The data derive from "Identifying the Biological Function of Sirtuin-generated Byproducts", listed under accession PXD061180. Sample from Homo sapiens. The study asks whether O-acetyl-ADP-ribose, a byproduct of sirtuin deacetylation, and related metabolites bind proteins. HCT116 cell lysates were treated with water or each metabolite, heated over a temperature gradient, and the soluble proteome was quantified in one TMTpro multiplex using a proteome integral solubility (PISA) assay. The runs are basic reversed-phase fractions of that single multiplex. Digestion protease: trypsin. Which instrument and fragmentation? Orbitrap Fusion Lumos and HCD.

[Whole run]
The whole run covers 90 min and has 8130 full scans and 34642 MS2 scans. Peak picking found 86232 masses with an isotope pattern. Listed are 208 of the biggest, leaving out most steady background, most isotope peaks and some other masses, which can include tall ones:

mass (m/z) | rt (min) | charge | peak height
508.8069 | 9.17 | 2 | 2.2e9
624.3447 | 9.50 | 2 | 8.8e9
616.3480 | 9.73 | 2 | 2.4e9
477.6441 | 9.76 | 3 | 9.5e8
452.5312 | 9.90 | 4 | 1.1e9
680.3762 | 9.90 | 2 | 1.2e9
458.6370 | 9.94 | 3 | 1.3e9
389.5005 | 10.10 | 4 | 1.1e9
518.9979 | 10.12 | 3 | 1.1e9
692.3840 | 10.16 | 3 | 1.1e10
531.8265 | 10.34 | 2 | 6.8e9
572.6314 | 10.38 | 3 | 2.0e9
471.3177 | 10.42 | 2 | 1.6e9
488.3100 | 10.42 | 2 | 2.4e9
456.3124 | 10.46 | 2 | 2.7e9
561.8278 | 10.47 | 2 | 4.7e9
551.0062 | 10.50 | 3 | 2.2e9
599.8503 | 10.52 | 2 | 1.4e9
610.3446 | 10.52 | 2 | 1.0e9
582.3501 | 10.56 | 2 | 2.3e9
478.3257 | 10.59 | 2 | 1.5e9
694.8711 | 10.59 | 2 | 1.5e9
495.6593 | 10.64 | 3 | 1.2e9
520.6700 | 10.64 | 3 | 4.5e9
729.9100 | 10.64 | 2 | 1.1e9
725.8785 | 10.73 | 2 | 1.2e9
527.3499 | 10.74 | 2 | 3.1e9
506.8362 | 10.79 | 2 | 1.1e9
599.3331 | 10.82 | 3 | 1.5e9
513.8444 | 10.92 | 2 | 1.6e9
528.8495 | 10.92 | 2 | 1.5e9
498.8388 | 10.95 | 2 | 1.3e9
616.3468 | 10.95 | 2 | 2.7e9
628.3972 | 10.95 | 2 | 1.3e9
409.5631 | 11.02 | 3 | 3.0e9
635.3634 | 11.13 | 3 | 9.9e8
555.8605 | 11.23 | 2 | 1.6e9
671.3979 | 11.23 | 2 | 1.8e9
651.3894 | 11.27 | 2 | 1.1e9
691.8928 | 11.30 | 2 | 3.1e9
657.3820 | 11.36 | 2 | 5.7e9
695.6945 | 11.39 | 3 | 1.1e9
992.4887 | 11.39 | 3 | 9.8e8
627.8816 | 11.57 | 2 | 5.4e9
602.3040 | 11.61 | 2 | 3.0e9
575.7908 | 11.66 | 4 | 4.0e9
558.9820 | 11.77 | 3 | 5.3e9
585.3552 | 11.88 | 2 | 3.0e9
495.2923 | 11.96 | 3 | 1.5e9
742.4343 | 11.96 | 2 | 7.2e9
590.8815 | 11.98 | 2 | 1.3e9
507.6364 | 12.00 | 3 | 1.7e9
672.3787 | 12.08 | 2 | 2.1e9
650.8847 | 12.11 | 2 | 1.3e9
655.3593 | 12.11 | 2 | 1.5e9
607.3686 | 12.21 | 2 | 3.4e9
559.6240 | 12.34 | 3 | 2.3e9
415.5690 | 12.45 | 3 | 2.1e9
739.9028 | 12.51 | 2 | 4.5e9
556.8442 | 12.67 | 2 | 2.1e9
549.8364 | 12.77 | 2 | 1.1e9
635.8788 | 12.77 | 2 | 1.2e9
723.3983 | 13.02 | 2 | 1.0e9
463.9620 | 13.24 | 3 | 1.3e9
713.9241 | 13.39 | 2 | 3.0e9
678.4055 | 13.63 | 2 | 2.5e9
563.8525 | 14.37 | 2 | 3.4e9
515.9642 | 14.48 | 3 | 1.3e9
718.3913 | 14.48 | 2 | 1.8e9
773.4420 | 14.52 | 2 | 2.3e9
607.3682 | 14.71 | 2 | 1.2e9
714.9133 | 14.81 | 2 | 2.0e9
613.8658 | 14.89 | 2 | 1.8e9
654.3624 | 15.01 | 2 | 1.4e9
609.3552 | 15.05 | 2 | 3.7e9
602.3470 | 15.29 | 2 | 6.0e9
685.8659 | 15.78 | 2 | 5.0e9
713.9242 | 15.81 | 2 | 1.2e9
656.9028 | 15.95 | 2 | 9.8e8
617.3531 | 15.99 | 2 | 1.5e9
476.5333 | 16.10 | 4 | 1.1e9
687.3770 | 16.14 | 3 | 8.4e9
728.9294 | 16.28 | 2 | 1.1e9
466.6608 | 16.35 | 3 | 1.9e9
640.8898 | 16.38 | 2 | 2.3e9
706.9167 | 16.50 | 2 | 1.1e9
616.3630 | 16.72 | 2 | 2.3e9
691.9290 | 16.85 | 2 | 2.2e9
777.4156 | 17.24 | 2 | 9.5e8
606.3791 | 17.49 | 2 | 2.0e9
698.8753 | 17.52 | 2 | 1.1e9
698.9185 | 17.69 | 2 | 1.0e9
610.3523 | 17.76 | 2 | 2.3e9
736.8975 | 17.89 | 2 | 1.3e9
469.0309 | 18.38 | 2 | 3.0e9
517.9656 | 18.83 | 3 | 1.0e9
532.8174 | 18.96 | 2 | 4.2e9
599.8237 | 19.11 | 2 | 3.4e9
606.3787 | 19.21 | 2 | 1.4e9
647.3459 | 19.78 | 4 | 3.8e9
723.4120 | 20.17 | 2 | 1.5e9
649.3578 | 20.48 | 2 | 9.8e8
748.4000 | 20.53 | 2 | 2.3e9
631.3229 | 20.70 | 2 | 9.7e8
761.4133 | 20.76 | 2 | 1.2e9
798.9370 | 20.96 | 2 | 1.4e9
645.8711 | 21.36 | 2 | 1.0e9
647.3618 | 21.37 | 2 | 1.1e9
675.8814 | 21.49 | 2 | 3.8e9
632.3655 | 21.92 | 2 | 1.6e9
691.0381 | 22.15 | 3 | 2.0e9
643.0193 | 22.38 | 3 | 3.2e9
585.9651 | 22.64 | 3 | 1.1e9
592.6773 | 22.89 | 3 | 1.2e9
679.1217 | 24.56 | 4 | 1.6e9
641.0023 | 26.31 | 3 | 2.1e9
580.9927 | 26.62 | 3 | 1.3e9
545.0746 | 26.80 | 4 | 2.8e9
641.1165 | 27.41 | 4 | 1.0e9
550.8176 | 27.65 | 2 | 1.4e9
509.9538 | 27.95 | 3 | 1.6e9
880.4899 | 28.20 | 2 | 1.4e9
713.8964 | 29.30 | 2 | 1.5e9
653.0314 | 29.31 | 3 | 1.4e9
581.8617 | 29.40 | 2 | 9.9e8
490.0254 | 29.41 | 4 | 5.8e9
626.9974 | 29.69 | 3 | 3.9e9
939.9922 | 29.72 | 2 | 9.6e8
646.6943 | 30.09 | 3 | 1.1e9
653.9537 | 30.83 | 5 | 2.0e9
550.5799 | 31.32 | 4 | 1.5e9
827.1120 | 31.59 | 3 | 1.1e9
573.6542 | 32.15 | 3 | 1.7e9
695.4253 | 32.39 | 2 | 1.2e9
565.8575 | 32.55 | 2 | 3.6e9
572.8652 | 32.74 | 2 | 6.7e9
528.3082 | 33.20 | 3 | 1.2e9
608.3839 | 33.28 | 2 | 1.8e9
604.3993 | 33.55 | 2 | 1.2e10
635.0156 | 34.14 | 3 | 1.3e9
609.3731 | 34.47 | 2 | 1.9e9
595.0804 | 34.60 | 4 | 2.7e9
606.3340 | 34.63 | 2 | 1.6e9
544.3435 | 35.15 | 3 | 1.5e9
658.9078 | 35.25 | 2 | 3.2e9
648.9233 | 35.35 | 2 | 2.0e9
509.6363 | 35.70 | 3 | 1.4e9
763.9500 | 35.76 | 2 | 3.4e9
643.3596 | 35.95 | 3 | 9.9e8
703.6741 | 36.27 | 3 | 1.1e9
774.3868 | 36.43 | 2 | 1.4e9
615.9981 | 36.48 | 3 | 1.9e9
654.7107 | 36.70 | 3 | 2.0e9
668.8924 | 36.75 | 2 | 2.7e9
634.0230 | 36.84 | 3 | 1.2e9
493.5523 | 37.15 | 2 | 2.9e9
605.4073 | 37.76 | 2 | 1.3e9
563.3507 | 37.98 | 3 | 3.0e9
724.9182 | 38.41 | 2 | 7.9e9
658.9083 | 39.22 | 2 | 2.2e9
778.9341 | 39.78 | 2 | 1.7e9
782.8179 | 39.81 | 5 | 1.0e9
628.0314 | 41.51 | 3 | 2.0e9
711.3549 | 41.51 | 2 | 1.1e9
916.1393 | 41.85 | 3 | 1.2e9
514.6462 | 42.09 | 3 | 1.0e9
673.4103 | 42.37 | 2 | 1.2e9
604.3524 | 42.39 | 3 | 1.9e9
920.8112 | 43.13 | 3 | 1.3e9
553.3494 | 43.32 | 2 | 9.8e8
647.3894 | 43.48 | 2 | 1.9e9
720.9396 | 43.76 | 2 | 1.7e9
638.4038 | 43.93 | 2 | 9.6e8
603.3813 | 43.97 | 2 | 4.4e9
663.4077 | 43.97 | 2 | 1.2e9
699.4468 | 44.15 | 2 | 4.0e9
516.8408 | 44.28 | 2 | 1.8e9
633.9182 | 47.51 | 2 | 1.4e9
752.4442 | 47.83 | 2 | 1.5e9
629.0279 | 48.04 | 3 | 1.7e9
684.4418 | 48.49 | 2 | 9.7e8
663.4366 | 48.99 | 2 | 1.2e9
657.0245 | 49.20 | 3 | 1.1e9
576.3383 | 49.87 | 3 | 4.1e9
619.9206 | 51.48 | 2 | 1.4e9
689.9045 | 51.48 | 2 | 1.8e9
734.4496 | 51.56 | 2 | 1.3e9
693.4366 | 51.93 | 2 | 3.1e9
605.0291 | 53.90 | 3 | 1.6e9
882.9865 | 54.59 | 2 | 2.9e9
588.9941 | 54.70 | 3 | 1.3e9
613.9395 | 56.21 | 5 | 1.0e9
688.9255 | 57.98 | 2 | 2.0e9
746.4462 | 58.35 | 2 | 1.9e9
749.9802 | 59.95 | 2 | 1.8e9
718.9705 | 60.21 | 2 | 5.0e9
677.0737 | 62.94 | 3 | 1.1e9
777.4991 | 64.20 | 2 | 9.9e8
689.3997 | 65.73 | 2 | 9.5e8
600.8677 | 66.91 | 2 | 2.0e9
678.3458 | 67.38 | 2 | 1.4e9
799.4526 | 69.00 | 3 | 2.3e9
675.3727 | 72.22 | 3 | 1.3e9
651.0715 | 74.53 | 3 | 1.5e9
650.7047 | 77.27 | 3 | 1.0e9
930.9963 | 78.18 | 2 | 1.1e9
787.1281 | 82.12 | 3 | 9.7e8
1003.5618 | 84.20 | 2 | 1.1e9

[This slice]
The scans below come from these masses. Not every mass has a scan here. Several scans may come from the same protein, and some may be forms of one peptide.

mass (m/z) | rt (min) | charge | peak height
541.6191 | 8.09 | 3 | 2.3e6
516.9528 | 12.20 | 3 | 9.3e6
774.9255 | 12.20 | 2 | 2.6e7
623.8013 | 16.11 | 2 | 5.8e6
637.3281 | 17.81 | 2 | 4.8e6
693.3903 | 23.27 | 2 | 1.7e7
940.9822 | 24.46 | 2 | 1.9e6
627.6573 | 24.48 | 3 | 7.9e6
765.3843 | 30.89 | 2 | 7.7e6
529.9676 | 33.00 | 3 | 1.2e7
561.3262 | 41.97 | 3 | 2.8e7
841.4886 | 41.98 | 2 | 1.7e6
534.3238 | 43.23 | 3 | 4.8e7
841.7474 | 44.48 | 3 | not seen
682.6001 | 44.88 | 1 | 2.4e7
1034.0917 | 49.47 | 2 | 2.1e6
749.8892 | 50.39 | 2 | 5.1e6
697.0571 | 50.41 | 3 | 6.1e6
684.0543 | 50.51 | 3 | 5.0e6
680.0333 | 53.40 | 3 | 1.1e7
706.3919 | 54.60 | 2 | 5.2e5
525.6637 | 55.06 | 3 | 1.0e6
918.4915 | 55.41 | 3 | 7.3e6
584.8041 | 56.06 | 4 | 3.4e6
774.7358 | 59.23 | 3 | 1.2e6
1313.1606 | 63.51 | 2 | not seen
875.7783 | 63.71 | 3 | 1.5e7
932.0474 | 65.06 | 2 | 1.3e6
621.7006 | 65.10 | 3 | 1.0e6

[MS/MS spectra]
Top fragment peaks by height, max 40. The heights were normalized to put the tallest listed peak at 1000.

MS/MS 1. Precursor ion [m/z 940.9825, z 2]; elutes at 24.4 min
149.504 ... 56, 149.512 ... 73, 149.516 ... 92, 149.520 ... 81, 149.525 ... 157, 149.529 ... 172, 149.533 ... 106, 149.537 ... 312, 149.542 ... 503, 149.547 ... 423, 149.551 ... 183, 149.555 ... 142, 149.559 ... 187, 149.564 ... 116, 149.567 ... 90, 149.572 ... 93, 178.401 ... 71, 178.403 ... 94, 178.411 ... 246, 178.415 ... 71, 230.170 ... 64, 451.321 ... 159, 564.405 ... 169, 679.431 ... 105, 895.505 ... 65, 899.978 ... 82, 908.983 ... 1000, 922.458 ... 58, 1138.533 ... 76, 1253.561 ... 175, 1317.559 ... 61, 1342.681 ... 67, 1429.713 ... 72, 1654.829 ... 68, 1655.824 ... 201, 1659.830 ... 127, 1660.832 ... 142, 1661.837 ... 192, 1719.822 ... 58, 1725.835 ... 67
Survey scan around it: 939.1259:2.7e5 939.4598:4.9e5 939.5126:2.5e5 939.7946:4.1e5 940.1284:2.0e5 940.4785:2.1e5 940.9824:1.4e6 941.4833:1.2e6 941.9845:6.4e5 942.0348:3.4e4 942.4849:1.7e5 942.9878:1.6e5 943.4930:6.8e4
Peak identities:
y1: 451.32
y2: 564.41
y3: 679.43
y5: 895.51
y9: 1342.68
y10: 1429.71
b9: 1317.56
b6-CH4SO: 922.46
b8-CH4SO: 1138.53
b9-CH4SO: 1253.56
parent-CH4SO(2+): 908.98
Proposed peptide: [+304.2071]-M[+15.9949]SGFNETDDLK[+304.2071]
Match confidence: fairly high, 90%
Protein: Plastin-3 (PLS3, P13797)

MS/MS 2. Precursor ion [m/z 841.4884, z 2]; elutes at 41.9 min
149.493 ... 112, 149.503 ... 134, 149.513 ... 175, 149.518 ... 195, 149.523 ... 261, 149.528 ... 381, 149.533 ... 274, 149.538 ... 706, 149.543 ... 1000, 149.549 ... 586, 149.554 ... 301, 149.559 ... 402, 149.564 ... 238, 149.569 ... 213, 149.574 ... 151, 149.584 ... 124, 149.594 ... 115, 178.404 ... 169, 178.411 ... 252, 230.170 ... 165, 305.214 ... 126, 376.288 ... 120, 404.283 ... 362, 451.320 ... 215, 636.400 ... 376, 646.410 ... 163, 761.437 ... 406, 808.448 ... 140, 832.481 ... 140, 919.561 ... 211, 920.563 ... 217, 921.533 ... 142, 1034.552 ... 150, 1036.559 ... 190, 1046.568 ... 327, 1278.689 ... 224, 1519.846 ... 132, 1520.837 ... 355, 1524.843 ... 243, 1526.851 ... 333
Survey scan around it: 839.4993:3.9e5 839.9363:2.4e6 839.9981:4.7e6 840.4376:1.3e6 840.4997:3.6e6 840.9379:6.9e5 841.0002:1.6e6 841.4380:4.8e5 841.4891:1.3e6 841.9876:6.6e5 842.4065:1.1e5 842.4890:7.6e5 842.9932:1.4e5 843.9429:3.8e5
Peak identities:
y1: 451.32
y3: 636.40
y5: 808.45
y6: 921.53
y7: 1036.56
y9: 1278.69
b1: 404.28
b3: 646.41
b4: 761.44
b7: 1046.57
a1: 376.29
parent-H2O(2+): 832.48
tag ion: 305.21
Proposed peptide: [+304.2071]-VLEDLGDGQK[+304.2071]
Match confidence: high, 99%
Protein: Plastin-3 (PLS3, P13797)

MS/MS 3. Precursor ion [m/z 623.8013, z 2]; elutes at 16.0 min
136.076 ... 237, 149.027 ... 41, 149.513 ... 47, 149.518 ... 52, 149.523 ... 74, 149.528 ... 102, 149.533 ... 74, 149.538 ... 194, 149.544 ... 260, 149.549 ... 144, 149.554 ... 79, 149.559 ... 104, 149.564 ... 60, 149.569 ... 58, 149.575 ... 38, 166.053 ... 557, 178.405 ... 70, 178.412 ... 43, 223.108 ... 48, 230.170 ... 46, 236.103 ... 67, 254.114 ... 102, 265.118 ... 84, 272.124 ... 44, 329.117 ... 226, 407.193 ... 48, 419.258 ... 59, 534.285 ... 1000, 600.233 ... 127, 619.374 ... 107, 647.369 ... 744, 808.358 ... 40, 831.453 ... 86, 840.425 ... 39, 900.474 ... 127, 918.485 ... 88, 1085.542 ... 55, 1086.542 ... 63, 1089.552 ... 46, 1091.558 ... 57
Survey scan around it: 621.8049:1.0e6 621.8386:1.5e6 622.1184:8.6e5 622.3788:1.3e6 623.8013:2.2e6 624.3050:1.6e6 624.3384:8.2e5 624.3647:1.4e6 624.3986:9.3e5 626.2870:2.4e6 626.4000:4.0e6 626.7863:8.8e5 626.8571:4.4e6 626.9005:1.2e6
Peak identities:
y1: 166.05
y2: 329.12
y5: 600.23
b1: 419.26
b2: 534.29
b3: 647.37
b5: 831.45
b6: 918.49
y2-CH4SO: 265.12
b6-H2O: 900.47
a3: 619.37
int. PSS-H2O: 254.11
int. PSS: 272.12
Imm-Y: 136.08
Proposed peptide: [+304.2071]-NDIPSSYM[+15.9949]
Match confidence: high, 99%
Protein: Exportin-2 (CSE1L, P55060)

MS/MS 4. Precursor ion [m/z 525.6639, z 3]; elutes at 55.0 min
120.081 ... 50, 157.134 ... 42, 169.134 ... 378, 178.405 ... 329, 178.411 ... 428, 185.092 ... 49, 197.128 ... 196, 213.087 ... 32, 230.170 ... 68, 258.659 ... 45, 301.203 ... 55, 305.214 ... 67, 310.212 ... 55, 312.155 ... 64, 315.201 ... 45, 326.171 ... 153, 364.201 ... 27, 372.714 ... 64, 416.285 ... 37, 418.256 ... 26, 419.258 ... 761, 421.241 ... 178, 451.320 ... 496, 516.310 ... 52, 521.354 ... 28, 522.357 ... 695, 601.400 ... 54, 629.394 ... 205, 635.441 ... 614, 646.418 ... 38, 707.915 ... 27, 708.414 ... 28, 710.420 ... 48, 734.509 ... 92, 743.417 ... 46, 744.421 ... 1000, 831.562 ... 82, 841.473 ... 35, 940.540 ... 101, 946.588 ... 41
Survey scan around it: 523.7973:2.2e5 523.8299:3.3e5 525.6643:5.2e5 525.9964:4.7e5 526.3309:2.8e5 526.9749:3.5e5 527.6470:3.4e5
Peak identities:
y1: 451.32
y2: 522.36
y3: 635.44
y4: 734.51
y5: 831.56
y5(2+): 416.29
y6: 946.59
b1: 419.26
b2: 516.31
b3: 629.39
b4: 744.42
b5: 841.47
b6: 940.54
a3: 601.40
int. PV-CO: 169.13
int. DP-CO: 185.09
int. PV: 197.13
int. DP: 213.09
int. PVL: 310.21
int. DPV: 312.16
int. PLD: 326.17
tag ion: 305.21
Proposed peptide: [+304.2071]-NPLDPVLAK[+304.2071]
Match confidence: high, 99%
Protein: Leucine-rich repeat-containing protein 59 (LRRC59, Q96AG4)

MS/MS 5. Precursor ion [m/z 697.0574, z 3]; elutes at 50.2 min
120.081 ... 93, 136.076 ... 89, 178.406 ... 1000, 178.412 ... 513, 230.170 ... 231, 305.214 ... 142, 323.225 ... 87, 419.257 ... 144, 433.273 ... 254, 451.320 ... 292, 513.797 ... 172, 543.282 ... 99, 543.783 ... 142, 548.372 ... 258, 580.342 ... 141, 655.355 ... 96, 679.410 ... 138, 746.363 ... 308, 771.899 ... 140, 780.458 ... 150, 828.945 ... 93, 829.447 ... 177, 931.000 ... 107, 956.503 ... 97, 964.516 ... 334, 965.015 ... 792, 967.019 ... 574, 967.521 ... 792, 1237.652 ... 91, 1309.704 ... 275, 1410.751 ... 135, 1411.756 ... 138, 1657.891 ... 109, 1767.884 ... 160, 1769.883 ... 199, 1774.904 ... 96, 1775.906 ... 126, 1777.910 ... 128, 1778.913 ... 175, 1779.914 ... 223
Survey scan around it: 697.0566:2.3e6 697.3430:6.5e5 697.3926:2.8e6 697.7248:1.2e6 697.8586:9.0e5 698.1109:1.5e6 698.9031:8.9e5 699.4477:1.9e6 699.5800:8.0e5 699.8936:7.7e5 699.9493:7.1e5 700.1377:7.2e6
Peak identities:
y1: 451.32
y2: 548.37
y10: 1309.70
y10(2+): 655.36
y11: 1410.75
y13(2+): 828.95
b1: 433.27
b2: 580.34
b3: 679.41
b4: 780.46
Imm-F: 120.08
tag ion: 305.21
y13(2+) 13C: 829.45
y11 13C: 1411.76
Proposed peptide: [+304.2071]-QFVTPADVVSGNPK[+304.2071] plus a sodium ion in place of a proton (+21.982 Da), site not determined
Match confidence: low, 40%
Close rivals: none of these [low, 60%]
Protein: Plastin-3 (PLS3, P13797) (or a close relative), if the peptide is right

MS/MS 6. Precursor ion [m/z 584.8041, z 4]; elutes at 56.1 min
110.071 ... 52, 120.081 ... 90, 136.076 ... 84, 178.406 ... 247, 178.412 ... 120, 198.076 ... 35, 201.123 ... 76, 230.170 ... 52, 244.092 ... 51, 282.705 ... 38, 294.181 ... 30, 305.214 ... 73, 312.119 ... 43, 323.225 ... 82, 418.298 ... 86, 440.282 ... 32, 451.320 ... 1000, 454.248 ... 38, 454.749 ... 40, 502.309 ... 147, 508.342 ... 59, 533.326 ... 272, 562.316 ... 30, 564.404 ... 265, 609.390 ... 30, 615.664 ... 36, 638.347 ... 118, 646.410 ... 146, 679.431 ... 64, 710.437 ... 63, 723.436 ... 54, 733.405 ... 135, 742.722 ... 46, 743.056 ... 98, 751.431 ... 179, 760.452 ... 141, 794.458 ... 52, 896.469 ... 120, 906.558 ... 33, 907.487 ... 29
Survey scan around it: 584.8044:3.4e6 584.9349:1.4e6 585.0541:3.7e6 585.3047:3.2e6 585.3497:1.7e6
Relative to scan 1, the neutral mass is about 455.24 Da heavier. The peaks in common include scan 1's y1, y2 and y3.
Peak identities:
y1: 451.32
y2: 564.40
y2(2+): 282.71
y3: 679.43
y4: 794.46
b1: 418.30
b2: 533.33
b3: 646.41
b4: 760.45
b5: 907.49
int. NE: 244.09
Imm-F: 120.08
tag ion: 305.21
Proposed peptide: [+304.2071]-IDINM[+15.9949]SGFNETDDLK[+304.2071]
Match confidence: high, 99%
Protein: Plastin-3 (PLS3, P13797)

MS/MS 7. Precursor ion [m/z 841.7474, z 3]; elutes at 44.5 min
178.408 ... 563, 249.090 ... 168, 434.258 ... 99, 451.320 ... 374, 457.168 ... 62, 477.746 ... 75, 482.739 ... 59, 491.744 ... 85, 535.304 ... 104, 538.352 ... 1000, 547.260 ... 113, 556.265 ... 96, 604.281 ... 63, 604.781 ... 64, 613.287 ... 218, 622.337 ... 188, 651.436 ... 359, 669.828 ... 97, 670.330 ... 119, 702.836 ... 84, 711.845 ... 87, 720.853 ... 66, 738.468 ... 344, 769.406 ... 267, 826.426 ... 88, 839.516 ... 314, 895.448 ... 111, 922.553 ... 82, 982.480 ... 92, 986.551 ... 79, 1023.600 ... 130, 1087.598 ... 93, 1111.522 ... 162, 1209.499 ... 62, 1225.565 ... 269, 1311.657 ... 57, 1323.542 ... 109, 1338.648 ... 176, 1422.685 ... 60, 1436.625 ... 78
Peak identities:
y1: 451.32
y2: 538.35
y3: 651.44
y4: 738.47
y5: 839.52
y6: 986.55
y7: 1087.60
b1: 434.26
b2: 535.30
b3: 622.34
b4: 769.41
b5: 826.43
b8: 1209.50
b9: 1323.54
b10: 1436.63
y6-CH4SO: 922.55
y7-CH4SO: 1023.60
b6-H3PO4: 895.45
b7-H3PO4: 982.48
b8-H3PO4: 1111.52
b9-H3PO4: 1225.57
b10-H3PO4: 1338.65
int. TM[+15.9949]: 249.09
Proposed peptide: [+304.2071]-ETSFGS[+79.9663]SENITM[+15.9949]TSLSK[+304.2071]
Match confidence: medium, 70%
Close rivals: [+304.2071]-ETSFGSS[+79.9663]ENITM[+15.9949]TSLSK[+304.2071] [very low, 30%]
Too few site-determining ions to place the modification firmly.
Protein: Synergin gamma (SYNRG, Q9UMZ2)

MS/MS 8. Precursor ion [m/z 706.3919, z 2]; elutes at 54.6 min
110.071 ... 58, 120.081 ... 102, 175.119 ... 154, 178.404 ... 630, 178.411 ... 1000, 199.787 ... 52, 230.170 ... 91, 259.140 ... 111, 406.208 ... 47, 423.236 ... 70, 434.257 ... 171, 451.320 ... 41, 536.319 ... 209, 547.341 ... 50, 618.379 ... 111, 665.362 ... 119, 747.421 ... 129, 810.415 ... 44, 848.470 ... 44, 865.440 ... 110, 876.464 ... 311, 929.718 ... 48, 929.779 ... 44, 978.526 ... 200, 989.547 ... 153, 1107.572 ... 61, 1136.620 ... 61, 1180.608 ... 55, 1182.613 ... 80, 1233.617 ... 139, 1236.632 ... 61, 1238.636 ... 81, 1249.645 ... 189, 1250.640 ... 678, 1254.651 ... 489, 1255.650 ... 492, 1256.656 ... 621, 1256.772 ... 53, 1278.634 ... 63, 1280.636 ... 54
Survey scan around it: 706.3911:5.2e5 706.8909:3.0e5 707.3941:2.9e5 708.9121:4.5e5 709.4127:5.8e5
Peak identities:
y1: 175.12
y3: 423.24
y4: 536.32
y5: 665.36
y7: 865.44
y8: 978.53
b1: 434.26
b2: 547.34
b3: 618.38
b4: 747.42
b5: 876.46
b6: 989.55
b7: 1136.62
y2-NH3: 259.14
y3-NH3: 406.21
a5: 848.47
Imm-F: 120.08
Proposed peptide: [+304.2071]-EIAEELFTR
Match confidence: high, 99%
Protein: AMP deaminase 2 (AMPD2, Q01433)

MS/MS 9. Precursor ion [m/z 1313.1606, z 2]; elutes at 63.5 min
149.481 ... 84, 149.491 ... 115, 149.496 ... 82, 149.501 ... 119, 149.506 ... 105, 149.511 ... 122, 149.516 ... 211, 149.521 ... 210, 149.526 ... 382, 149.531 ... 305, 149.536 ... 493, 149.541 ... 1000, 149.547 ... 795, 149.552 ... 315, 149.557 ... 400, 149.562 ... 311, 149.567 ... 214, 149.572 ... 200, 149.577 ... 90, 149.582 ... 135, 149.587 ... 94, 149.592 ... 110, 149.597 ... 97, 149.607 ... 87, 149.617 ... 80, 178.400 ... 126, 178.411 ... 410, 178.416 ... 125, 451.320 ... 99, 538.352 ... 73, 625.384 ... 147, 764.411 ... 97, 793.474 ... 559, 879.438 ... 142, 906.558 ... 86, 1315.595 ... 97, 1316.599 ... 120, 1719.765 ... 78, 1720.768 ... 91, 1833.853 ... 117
Peak identities:
y1: 451.32
y2: 538.35
y3: 625.38
y5: 793.47
y6: 906.56
b5: 764.41
b6: 879.44
b10: 1315.60
b13: 1719.77
b10 13C: 1316.60
b13 13C: 1720.77
Proposed peptide: [+304.2071]-SGSLDDSFSDFQELPASSK[+304.2071]
Match confidence: fairly high, 90%
Protein: Synergin gamma (SYNRG, Q9UMZ2)

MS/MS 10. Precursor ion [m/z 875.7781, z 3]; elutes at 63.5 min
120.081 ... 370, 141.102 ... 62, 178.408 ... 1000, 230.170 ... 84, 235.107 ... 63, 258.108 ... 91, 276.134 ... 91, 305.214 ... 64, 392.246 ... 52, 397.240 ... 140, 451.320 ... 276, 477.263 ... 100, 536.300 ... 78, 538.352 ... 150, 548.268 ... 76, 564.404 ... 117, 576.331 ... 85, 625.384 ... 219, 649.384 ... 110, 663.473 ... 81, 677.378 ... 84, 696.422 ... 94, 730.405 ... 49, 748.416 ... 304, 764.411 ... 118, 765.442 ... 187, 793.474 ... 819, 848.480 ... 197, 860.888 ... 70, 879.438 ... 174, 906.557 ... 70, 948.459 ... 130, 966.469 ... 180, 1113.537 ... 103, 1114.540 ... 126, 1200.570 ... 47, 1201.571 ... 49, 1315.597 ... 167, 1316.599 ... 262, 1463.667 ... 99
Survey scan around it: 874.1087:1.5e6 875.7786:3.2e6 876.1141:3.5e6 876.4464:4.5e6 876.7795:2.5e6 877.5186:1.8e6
The same neutral mass as scan 9, in a different charge state and at about the same time. The peaks in common include scan 9's b5, b6, b10, y1, y2, y3, y5 and y6.
Peak identities:
y1: 451.32
y2: 538.35
y3: 625.38
y4: 696.42
y5: 793.47
y5(2+): 397.24
y6: 906.56
b1: 392.25
b3: 536.30
b4: 649.38
b5: 764.41
b6: 879.44
b7: 966.47
b8: 1113.54
b9: 1200.57
b10: 1315.60
b7-H2O: 948.46
int. SF: 235.11
int. QE: 258.11
int. FQ: 276.13
Imm-F: 120.08
tag ion: 305.21
b8 13C: 1114.54
b9 13C: 1201.57
b10 13C: 1316.60
Proposed peptide: [+304.2071]-SGSLDDSFSDFQELPASSK[+304.2071]
Match confidence: high, 99%
Protein: Synergin gamma (SYNRG, Q9UMZ2)

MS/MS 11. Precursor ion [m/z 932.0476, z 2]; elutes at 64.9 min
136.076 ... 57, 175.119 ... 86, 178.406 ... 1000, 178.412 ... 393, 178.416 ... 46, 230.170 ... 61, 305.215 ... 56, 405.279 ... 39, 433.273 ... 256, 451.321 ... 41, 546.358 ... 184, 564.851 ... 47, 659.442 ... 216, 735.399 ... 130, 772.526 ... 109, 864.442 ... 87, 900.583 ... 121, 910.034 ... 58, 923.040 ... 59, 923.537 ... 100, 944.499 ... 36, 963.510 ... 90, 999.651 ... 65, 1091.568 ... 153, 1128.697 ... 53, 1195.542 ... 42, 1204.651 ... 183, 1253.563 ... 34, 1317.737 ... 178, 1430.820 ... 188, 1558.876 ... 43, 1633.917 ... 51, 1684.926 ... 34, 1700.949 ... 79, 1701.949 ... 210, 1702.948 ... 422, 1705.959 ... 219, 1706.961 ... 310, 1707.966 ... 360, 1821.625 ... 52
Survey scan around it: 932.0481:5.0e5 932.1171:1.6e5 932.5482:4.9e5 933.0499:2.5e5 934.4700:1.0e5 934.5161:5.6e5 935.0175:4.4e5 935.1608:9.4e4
Peak identities:
y1: 175.12
y7: 735.40
y8: 864.44
y9: 963.51
y10: 1091.57
y11: 1204.65
y12: 1317.74
y13: 1430.82
b1: 433.27
b2: 546.36
b3: 659.44
b4: 772.53
b5: 900.58
b6: 999.65
b7: 1128.70
a1: 405.28
parent-H2O(2+): 923.04
parent-NH3(2+): 923.54
tag ion: 305.22
Proposed peptide: [+304.2071]-QLLLQVESTTVATR
Match confidence: high, 99%
Protein: Ribosomal oxygenase 2 (RIOX2, Q8IUF8)

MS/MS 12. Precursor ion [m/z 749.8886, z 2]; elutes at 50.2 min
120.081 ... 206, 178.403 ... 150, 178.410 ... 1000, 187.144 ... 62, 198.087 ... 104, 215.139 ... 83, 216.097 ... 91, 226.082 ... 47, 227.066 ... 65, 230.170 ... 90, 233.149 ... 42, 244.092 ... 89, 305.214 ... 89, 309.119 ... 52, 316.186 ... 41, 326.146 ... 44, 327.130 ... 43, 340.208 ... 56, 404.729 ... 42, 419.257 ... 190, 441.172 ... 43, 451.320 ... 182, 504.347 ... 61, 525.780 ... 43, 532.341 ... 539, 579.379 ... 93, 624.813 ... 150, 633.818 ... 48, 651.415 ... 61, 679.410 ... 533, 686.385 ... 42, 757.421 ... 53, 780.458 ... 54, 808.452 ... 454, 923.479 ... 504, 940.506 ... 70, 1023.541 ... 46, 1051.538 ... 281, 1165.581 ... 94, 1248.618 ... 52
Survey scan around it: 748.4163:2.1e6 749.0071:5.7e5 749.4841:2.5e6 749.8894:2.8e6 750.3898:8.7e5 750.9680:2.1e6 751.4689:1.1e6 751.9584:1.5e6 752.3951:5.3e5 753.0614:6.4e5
Peak identities:
y2: 233.15
b1: 419.26
b2: 532.34
b3: 679.41
b4: 808.45
b5: 923.48
b6: 1051.54
b7: 1165.58
y2-H2O: 215.14
y3-H2O: 316.19
b8-H2O: 1248.62
a2: 504.35
a3: 651.42
a4: 780.46
a6: 1023.54
int. NT-H2O: 198.09
int. NT: 216.10
int. DQ: 244.09
Imm-F: 120.08
tag ion: 305.21
Proposed peptide: [+304.2071]-NLFEDQNTLT
Match confidence: high, 99%
Protein: Exportin-2 (CSE1L, P55060)

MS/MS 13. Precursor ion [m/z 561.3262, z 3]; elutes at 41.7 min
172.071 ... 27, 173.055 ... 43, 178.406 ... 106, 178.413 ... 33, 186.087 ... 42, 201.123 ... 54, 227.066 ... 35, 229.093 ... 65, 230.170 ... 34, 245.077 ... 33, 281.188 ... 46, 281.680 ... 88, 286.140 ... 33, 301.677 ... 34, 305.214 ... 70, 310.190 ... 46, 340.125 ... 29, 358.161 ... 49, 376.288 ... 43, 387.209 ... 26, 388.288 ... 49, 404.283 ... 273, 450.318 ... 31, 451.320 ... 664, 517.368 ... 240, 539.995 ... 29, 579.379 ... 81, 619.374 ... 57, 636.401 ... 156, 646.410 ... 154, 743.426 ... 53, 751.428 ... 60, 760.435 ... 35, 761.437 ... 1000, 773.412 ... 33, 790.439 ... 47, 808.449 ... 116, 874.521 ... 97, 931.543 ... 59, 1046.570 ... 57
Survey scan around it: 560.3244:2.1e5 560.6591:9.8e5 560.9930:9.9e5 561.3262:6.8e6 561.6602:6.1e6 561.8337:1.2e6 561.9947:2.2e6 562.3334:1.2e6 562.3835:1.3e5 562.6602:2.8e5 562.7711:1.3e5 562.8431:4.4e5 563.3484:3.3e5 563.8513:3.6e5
The same neutral mass as scan 2, at another charge and at about the same time. Shared peaks include that scan's b1, b3, b4, b7, y1, y3 and y5.
Peak identities:
y1: 451.32
y2: 579.38
y3: 636.40
y4: 751.43
y5: 808.45
b1: 404.28
b2: 517.37
b3: 646.41
b4: 761.44
b5: 874.52
b6: 931.54
b7: 1046.57
y2-NH3(2+): 281.68
y3-NH3: 619.37
y3-NH3(2+): 310.19
y5-H2O: 790.44
b4-H2O: 743.43
a1: 376.29
int. GD: 173.06
int. GQ: 186.09
int. ED-H2O: 227.07
int. ED: 245.08
int. DLG: 286.14
int. LED: 358.16
tag ion: 305.21
Proposed peptide: [+304.2071]-VLEDLGDGQK[+304.2071]
Match confidence: high, 99%
Protein: Plastin-3 (PLS3, P13797)

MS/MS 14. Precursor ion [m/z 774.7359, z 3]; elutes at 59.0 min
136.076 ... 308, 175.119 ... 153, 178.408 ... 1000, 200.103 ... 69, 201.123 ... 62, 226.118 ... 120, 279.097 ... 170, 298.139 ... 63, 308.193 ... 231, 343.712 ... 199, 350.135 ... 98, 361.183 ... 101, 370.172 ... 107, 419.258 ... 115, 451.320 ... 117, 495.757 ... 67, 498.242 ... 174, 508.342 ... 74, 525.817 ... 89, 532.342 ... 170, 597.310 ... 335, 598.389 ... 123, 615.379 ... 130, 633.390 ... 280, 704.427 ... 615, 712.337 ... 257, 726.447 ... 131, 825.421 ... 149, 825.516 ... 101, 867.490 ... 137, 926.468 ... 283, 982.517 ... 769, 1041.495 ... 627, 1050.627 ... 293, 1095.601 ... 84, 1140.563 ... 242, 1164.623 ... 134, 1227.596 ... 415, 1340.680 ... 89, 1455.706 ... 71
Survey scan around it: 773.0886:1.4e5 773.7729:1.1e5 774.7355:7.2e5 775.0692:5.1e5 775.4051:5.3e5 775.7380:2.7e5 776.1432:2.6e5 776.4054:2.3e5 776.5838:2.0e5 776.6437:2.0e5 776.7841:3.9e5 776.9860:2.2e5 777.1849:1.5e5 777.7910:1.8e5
Peak identities:
y1: 175.12
y3: 361.18
y4: 498.24
y5: 597.31
y6: 712.34
y7: 825.42
y8: 926.47
y9: 1041.50
y10: 1140.56
y11: 1227.60
y12: 1340.68
y13: 1455.71
b1: 419.26
b2: 532.34
b3: 633.39
b4: 704.43
b5: 867.49
b6: 982.52
b7: 1095.60
b3-H2O: 615.38
b8-H2O: 1164.62
int. LS: 201.12
int. YD: 279.10
int. AYD: 350.14
Imm-Y: 136.08
Proposed peptide: [+304.2071]-NLTAYDLSVDTLDVHADR
Match confidence: high, 99%
Protein: AMP deaminase 2 (AMPD2, Q01433)

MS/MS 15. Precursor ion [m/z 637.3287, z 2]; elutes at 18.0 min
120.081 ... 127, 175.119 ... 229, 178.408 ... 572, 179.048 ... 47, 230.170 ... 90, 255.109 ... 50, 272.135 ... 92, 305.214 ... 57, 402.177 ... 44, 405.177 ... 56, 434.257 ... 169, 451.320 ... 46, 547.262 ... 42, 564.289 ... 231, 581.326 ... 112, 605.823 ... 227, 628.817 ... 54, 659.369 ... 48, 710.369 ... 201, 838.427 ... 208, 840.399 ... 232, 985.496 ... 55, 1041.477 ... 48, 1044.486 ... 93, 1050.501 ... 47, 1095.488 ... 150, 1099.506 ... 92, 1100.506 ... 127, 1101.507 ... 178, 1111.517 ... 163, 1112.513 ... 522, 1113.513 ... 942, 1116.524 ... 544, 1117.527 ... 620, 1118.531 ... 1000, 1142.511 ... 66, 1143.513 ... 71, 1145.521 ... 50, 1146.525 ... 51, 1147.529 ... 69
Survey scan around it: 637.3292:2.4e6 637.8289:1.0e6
Peak identities:
y1: 175.12
y4: 564.29
y6: 840.40
b1: 434.26
b2: 581.33
b3: 710.37
b4: 838.43
b5: 985.50
y2-NH3: 272.14
y4-NH3: 547.26
parent-NH3(2+): 628.82
int. FEQ: 405.18
Imm-F: 120.08
tag ion: 305.21
Proposed peptide: [+304.2071]-EFEQFNR
Match confidence: high, 99%
Protein: Syndetin (VPS50, Q96JG6)

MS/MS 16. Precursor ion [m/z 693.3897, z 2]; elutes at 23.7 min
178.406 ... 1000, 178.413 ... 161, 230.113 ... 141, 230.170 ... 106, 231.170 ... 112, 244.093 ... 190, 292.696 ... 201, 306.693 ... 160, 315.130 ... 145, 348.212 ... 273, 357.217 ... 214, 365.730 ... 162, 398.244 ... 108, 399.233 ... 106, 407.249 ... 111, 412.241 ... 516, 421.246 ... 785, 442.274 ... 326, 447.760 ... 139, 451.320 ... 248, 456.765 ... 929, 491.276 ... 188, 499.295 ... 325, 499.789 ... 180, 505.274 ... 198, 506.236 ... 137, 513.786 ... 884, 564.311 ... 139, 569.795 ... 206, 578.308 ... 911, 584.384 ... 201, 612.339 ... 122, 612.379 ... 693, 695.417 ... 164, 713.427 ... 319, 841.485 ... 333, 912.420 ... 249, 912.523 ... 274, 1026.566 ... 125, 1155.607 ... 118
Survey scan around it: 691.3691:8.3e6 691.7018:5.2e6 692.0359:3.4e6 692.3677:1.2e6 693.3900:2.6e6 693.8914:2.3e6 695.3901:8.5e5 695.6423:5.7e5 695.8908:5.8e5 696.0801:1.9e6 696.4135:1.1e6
Peak identities:
y2: 231.17
b1: 442.27
b2: 499.30
b3: 612.38
b4: 713.43
b5: 841.49
b5(2+): 421.25
b6: 912.52
b6(2+): 456.77
b7: 1026.57
b7(2+): 513.79
b8: 1155.61
b8(2+): 578.31
b4-H2O: 695.42
b5-H2O(2+): 412.24
b6-H2O(2+): 447.76
b7-NH3(2+): 505.27
b8-NH3(2+): 569.80
a3: 584.38
int. TQ: 230.11
int. NE: 244.09
int. ANE: 315.13
Proposed peptide: [+304.2071]-HGITQANELV
Match confidence: high, 99%
Protein: Exportin-2 (CSE1L, P55060)

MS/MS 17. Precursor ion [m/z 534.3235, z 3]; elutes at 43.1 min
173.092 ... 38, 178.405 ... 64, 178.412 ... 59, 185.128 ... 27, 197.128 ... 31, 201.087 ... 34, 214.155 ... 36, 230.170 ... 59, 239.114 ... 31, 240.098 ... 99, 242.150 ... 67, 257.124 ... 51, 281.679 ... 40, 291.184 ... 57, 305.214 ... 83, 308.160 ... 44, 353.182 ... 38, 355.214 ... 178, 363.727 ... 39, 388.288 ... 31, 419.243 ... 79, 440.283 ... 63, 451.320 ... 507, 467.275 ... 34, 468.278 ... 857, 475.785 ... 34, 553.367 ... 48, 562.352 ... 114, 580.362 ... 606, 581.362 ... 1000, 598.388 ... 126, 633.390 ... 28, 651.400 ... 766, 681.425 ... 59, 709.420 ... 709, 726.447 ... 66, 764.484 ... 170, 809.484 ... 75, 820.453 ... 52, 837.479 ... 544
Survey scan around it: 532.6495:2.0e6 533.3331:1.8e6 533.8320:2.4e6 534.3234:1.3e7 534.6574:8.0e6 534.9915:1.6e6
Peak identities:
y1: 451.32
y2: 580.36
y3: 651.40
y4: 764.48
b1: 468.28
b2: 581.36
b3: 709.42
b4: 837.48
y2-H2O: 562.35
y2-H2O(2+): 281.68
y3-H2O: 633.39
b4-NH3: 820.45
a1: 440.28
a2: 553.37
a3: 681.43
a4: 809.48
int. AE-CO: 173.09
int. LA: 185.13
int. AE: 201.09
int. LQ-CO: 214.16
int. LQ: 242.15
int. QQ: 257.12
tag ion: 305.21
Proposed peptide: [+304.2071]-YLQQLAEK[+304.2071]
Match confidence: high, 99%
Protein: AMP deaminase 2 (AMPD2, Q01433)

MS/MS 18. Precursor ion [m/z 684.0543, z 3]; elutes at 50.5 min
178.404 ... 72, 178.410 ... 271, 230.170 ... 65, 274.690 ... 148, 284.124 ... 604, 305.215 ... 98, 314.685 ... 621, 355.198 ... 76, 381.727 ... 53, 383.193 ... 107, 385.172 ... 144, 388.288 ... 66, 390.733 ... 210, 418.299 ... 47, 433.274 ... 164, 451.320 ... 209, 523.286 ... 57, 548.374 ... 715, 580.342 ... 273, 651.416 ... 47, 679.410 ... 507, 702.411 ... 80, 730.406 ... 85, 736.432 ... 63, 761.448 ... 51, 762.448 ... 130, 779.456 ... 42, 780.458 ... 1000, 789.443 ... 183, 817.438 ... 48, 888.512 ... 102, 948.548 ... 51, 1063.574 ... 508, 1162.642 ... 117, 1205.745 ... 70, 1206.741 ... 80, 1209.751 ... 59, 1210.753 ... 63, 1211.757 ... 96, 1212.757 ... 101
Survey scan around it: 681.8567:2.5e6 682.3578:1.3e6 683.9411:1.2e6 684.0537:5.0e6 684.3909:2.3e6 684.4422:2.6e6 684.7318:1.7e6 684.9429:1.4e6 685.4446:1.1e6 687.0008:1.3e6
Peak identities:
y1: 451.32
y2: 548.37
y2(2+): 274.69
y4: 702.41
y5: 789.44
y6: 888.51
b1: 433.27
b2: 580.34
b3: 679.41
b4: 780.46
b6: 948.55
b7: 1063.57
b8: 1162.64
y3-NH3(2+): 314.69
b4-H2O: 762.45
a3: 651.42
int. PAD: 284.12
int. PADV: 383.19
int. TPAD: 385.17
tag ion: 305.22
Proposed peptide: [+304.2071]-QFVTPADVVSGN[-17.0265]PK[+304.2071]
Match confidence: medium, 75%
Close rivals: none of these [very low, 25%]
Protein: Plastin-3 (PLS3, P13797) (or a close relative), if the peptide is right

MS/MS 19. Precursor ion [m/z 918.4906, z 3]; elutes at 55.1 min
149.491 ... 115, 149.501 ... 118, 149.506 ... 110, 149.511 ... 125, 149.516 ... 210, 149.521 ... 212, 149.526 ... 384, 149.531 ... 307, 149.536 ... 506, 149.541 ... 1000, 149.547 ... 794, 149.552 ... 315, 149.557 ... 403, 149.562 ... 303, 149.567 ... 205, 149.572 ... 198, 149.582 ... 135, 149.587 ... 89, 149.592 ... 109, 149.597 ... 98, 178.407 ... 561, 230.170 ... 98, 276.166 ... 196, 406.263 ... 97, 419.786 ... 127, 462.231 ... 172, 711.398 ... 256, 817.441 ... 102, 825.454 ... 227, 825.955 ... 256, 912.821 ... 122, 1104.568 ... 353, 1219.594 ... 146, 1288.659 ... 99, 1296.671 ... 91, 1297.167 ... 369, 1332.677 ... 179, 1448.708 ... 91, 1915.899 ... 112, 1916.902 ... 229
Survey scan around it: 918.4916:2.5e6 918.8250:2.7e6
Peak identities:
y2: 276.17
y4: 462.23
y7: 817.44
y9: 1104.57
y10: 1219.59
y11: 1332.68
y16: 1915.90
b1: 406.26
b2(2+): 419.79
b7(2+): 711.40
b9(2+): 825.45
parent-NH3(3+): 912.82
b9(2+) 13C: 825.96
y16 13C: 1916.90
Proposed peptide: [+304.2071]-TK[+304.2071]PENQDIDWTLLEGETR
Match confidence: fairly high, 90%
Protein: Plastin-3 (PLS3, P13797)

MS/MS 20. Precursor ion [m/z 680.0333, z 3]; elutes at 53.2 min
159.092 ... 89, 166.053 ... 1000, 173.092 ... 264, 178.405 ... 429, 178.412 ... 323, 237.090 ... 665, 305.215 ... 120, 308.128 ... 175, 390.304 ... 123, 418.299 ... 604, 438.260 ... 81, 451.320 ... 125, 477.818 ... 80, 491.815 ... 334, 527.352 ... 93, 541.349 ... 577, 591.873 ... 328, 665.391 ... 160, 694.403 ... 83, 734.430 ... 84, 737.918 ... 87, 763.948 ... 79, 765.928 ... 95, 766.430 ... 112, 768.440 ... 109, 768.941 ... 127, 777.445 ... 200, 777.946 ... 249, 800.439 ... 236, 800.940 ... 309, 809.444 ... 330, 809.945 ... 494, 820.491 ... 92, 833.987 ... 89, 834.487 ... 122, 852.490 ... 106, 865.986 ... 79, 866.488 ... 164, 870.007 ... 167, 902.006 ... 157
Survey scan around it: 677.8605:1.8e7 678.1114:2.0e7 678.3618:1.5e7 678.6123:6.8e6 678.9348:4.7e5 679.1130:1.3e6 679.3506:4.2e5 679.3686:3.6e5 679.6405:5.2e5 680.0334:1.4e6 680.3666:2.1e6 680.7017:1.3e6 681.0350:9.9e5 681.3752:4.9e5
Peak identities: nothing assigned
Proposed peptide: unassigned

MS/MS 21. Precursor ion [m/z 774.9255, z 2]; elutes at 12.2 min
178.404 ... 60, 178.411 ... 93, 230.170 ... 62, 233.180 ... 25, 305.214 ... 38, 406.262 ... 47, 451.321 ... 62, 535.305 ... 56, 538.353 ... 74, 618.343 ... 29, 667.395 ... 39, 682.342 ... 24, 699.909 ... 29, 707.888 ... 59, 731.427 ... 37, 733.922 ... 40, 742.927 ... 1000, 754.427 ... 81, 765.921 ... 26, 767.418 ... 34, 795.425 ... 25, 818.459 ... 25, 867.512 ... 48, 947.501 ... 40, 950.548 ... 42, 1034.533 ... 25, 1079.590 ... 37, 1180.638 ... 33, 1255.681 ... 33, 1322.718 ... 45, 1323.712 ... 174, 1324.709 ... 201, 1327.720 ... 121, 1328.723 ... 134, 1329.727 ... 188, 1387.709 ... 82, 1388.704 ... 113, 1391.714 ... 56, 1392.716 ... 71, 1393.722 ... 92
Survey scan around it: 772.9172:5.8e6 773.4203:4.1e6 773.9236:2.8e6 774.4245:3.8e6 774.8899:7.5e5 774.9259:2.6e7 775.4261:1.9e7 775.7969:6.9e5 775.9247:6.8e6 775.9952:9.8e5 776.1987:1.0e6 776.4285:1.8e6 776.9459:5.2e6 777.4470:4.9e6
Peak identities:
y1: 451.32
y2: 538.35
y3: 667.40
y4: 754.43
y5: 867.51
b1: 406.26
b2: 535.31
b3: 682.34
b4: 795.43
y6-CH4SO: 950.55
y7-CH4SO: 1079.59
b3-CH4SO: 618.34
b4-CH4SO: 731.43
b5-CH4SO: 818.46
b6-CH4SO: 947.50
b7-CH4SO: 1034.53
parent-CH4SO(2+): 742.93
parent-H2O(2+): 765.92
tag ion: 305.21
Proposed peptide: [+304.2071]-TEM[+15.9949]LSESK[+304.2071]
Match confidence: fairly high, 90%
Protein: ASNSD1 upstream open reading frame protein (ASDURF, L0R819)

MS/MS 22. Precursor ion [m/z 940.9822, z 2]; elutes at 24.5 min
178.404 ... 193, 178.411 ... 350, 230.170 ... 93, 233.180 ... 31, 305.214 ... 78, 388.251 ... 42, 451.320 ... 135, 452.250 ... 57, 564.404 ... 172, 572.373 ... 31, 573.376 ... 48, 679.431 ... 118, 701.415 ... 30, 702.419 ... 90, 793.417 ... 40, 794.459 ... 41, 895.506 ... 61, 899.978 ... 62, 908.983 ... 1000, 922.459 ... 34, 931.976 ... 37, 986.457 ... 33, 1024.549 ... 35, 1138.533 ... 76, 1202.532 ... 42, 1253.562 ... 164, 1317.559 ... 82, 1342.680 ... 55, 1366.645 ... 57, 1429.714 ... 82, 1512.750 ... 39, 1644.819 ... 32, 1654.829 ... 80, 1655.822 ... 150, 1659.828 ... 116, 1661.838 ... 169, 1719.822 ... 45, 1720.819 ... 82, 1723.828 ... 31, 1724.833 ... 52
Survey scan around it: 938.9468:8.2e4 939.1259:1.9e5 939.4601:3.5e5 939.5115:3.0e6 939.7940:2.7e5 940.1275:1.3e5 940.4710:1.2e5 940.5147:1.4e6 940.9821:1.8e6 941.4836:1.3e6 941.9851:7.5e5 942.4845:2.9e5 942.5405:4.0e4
The same precursor as scan 1 and at about the same time. Recurring here: that scan's b9, y1, y2, y3, y5, y9 and y10.
Peak identities:
y1: 451.32
y2: 564.40
y3: 679.43
y4: 794.46
y5: 895.51
y6: 1024.55
y9: 1342.68
y10: 1429.71
b1: 452.25
b6: 986.46
b8: 1202.53
b9: 1317.56
b5-CH4SO: 793.42
b6-CH4SO: 922.46
b8-CH4SO: 1138.53
b9-CH4SO: 1253.56
b10-CH4SO: 1366.65
parent-CH4SO(2+): 908.98
parent-H2O(2+): 931.98
tag ion: 305.21
Proposed peptide: [+304.2071]-M[+15.9949]SGFNETDDLK[+304.2071]
Match confidence: high, 99%
Protein: Plastin-3 (PLS3, P13797)

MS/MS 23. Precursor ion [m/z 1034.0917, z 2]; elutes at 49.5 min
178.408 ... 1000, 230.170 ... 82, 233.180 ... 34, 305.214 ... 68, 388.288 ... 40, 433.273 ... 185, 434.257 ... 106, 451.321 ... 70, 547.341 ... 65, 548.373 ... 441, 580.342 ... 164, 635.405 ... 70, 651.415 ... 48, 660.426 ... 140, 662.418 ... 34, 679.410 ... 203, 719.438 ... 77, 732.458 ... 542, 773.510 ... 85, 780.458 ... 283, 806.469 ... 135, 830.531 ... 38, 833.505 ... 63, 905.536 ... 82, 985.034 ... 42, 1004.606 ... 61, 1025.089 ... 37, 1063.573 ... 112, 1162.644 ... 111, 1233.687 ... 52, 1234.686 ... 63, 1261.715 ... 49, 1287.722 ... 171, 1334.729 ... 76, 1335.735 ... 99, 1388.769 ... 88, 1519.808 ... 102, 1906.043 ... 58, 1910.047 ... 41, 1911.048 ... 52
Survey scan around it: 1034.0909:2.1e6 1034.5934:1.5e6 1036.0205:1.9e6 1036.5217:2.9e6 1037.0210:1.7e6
Peak identities:
y1: 451.32
y2: 548.37
y3: 662.42
y4: 719.44
y5: 806.47
y6: 905.54
y7: 1004.61
y10: 1287.72
y11: 1388.77
b1: 433.27
b2: 580.34
b3: 679.41
b4: 780.46
b7: 1063.57
b8: 1162.64
b9: 1261.72
b12: 1519.81
a3: 651.42
parent-H2O(2+): 1025.09
tag ion: 305.21
Proposed peptide: [+304.2071]-QFVTPADVVSGNPK[+304.2071]
Match confidence: high, 99%
Protein: Plastin-3 (PLS3, P13797) (or a close relative)

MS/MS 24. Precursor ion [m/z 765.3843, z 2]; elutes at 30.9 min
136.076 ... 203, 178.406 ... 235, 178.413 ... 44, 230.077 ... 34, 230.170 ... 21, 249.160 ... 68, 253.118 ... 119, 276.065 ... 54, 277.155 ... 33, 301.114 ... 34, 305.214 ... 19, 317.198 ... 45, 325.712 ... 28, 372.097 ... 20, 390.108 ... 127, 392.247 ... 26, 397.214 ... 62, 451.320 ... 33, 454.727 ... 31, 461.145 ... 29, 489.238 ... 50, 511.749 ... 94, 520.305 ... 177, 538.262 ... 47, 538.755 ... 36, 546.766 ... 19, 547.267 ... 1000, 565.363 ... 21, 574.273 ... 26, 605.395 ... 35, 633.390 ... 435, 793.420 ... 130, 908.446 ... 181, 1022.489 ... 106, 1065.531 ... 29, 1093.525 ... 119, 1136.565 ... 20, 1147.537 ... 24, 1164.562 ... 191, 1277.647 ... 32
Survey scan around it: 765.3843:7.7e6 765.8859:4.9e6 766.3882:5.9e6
Peak identities:
y2: 253.12
b1: 392.25
b2: 520.31
b3: 633.39
b4: 793.42
b5: 908.45
b6: 1022.49
b7: 1093.53
b8: 1164.56
b9: 1277.65
b8-NH3: 1147.54
a3: 605.40
a7: 1065.53
a8: 1136.57
int. DN: 230.08
int. LY-CO: 249.16
int. C[+57.0215]D: 276.07
int. LY: 277.16
int. DNA: 301.11
int. C[+57.0215]DN: 390.11
int. C[+57.0215]DNA: 461.15
Imm-Y: 136.08
tag ion: 305.21
Proposed peptide: [+304.2071]-SQIC[+57.0215]DNAALYA
Match confidence: high, 99%
Protein: Exportin-2 (CSE1L, P55060)

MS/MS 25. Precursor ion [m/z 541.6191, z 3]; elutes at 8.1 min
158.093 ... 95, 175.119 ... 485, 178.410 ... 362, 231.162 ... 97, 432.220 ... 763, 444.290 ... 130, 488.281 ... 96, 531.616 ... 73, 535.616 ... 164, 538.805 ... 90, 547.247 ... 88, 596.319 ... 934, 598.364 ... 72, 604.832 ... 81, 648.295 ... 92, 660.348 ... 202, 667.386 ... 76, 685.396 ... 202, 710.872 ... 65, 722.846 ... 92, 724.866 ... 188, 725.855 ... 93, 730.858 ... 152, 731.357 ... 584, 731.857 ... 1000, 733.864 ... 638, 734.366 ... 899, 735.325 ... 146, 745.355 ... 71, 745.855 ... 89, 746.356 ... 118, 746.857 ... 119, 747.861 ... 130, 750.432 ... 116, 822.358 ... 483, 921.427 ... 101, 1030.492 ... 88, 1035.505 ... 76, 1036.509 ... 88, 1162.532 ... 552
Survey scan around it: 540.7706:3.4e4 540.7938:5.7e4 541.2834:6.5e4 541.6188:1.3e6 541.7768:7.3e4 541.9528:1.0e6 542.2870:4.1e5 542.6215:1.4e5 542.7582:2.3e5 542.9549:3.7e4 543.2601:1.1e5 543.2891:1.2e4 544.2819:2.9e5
Peak identities:
y1: 175.12
y3: 432.22
y4: 547.25
y5: 648.30
y6: 735.33
y7: 822.36
y8: 921.43
y11: 1162.53
b1(2+): 231.16
b7(2+): 488.28
b8(2+): 538.81
b9(2+): 596.32
b10(2+): 660.35
b11(2+): 724.87
y1-NH3: 158.09
b3-NH3: 598.36
b4-NH3: 685.40
parent-H2O(3+): 535.62
Proposed peptide: [+304.2071]-RPGSVSSTDQER
Match confidence: high, 99%
Protein: Probable E3 ubiquitin-protein ligase IRF2BPL (IRF2BPL, Q9H1B7)

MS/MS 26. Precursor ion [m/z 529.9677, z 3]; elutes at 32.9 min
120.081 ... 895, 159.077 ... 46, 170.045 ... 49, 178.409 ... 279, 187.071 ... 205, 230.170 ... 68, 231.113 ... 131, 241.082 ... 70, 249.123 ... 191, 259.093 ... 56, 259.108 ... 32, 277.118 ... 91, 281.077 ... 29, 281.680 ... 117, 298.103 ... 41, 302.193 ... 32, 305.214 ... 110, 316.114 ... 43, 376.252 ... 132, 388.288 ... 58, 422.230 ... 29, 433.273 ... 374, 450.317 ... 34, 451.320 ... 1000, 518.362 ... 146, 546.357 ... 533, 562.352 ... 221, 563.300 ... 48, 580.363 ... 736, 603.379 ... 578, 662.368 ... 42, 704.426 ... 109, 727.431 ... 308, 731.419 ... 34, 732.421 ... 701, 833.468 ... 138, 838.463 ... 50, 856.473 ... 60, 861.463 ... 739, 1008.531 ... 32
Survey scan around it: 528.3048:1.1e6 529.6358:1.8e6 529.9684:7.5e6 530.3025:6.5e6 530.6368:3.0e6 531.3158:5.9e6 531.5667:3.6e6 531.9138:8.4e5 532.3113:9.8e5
Peak identities:
y1: 451.32
y2: 580.36
y3: 727.43
y4: 856.47
b1: 376.25
b2: 433.27
b3: 546.36
b4: 603.38
b5: 732.42
b6: 861.46
b7: 1008.53
y2-H2O: 562.35
y2-H2O(2+): 281.68
y4-H2O: 838.46
a3: 518.36
a5: 704.43
a6: 833.47
int. GE-CO: 159.08
int. GE: 187.07
int. EE-H2O: 241.08
int. EF-CO: 249.12
int. EE: 259.09
int. EF-H2O: 259.11
int. EF: 277.12
int. GEE-H2O: 298.10
int. GEE: 316.11
Imm-F: 120.08
tag ion: 305.21
Proposed peptide: [+304.2071]-AGLGEEFEK[+304.2071]
Match confidence: high, 99%
Protein: Receptor-type tyrosine-protein phosphatase F (PTPRF, P10586)

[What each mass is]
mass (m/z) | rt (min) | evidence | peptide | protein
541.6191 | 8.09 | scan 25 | [+304.2071]-RPGSVSSTDQER | IRF2BPL
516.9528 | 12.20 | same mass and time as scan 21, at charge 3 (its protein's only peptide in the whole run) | [+304.2071]-TEM[+15.9949]LSESK[+304.2071] | ASDURF (rests on one peptide)
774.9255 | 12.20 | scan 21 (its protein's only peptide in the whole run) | [+304.2071]-TEM[+15.9949]LSESK[+304.2071] | ASDURF (rests on one peptide)
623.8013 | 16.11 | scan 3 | [+304.2071]-NDIPSSYM[+15.9949] | CSE1L
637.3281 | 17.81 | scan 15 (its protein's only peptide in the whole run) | [+304.2071]-EFEQFNR | VPS50 (rests on one peptide)
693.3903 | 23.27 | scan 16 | [+304.2071]-HGITQANELV | CSE1L
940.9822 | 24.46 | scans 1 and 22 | [+304.2071]-M[+15.9949]SGFNETDDLK[+304.2071] | PLS3
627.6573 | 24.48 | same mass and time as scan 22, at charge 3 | [+304.2071]-M[+15.9949]SGFNETDDLK[+304.2071] | PLS3
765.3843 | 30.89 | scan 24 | [+304.2071]-SQIC[+57.0215]DNAALYA | CSE1L
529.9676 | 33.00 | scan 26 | [+304.2071]-AGLGEEFEK[+304.2071] | PTPRF
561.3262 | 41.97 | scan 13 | [+304.2071]-VLEDLGDGQK[+304.2071] | PLS3
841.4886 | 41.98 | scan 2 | [+304.2071]-VLEDLGDGQK[+304.2071] | PLS3
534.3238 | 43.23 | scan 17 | [+304.2071]-YLQQLAEK[+304.2071] | AMPD2
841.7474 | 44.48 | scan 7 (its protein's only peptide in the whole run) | [+304.2071]-ETSFGS[+79.9663]SENITM[+15.9949]TSLSK[+304.2071] (site uncertain) | SYNRG (rests on one peptide)
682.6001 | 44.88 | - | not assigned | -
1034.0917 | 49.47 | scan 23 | [+304.2071]-QFVTPADVVSGNPK[+304.2071] | PLS3 (or a close relative)
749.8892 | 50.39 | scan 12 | [+304.2071]-NLFEDQNTLT | CSE1L
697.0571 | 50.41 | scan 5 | [+304.2071]-QFVTPADVVSGNPK[+304.2071] plus a sodium ion in place of a proton (+21.982 Da), site not determined (only a guess) | PLS3 (or a close relative), if the peptide is right
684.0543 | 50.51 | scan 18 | [+304.2071]-QFVTPADVVSGN[-17.0265]PK[+304.2071] (uncertain) | PLS3 (or a close relative), if the peptide is right
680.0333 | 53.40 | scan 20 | not assigned | -
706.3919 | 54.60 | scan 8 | [+304.2071]-EIAEELFTR | AMPD2
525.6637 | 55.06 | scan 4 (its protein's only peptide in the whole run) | [+304.2071]-NPLDPVLAK[+304.2071] | LRRC59 (rests on one peptide)
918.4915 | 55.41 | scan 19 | [+304.2071]-TK[+304.2071]PENQDIDWTLLEGETR | PLS3
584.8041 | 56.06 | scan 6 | [+304.2071]-IDINM[+15.9949]SGFNETDDLK[+304.2071] | PLS3
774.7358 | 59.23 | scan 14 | [+304.2071]-NLTAYDLSVDTLDVHADR | AMPD2
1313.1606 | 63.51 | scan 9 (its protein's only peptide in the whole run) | [+304.2071]-SGSLDDSFSDFQELPASSK[+304.2071] | SYNRG (rests on one peptide)
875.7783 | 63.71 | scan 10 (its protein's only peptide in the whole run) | [+304.2071]-SGSLDDSFSDFQELPASSK[+304.2071] | SYNRG (rests on one peptide)
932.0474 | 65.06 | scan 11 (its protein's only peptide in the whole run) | [+304.2071]-QLLLQVESTTVATR | RIOX2 (rests on one peptide)
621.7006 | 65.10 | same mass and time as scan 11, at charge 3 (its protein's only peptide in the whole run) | [+304.2071]-QLLLQVESTTVATR | RIOX2 (rests on one peptide)

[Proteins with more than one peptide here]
- Scans 1, 2, 6, 13, 19, 22 and 23: 5 peptides of Plastin-3 (PLS3, P13797). These scans cover residues 321-335, 351-364, 381-398 and 509-518 of its 630 residues. 1 of the peptides could also come from a close relative. Scans 5 and 18 may belong here too.
- Scans 3, 12, 16 and 24: 4 peptides of Exportin-2 (CSE1L, P55060). These scans cover residues 269-279, 332-341, 446-455 and 676-683 of its 971 residues.
- Scans 7, 9 and 10: 2 peptides of Synergin gamma (SYNRG, Q9UMZ2). These scans cover residues 467-485 and 930-946 of its 1314 residues.
- Scans 8, 14 and 17: 3 peptides of AMP deaminase 2 (AMPD2, Q01433). These scans cover residues 71-79, 215-222 and 410-427 of its 825 residues.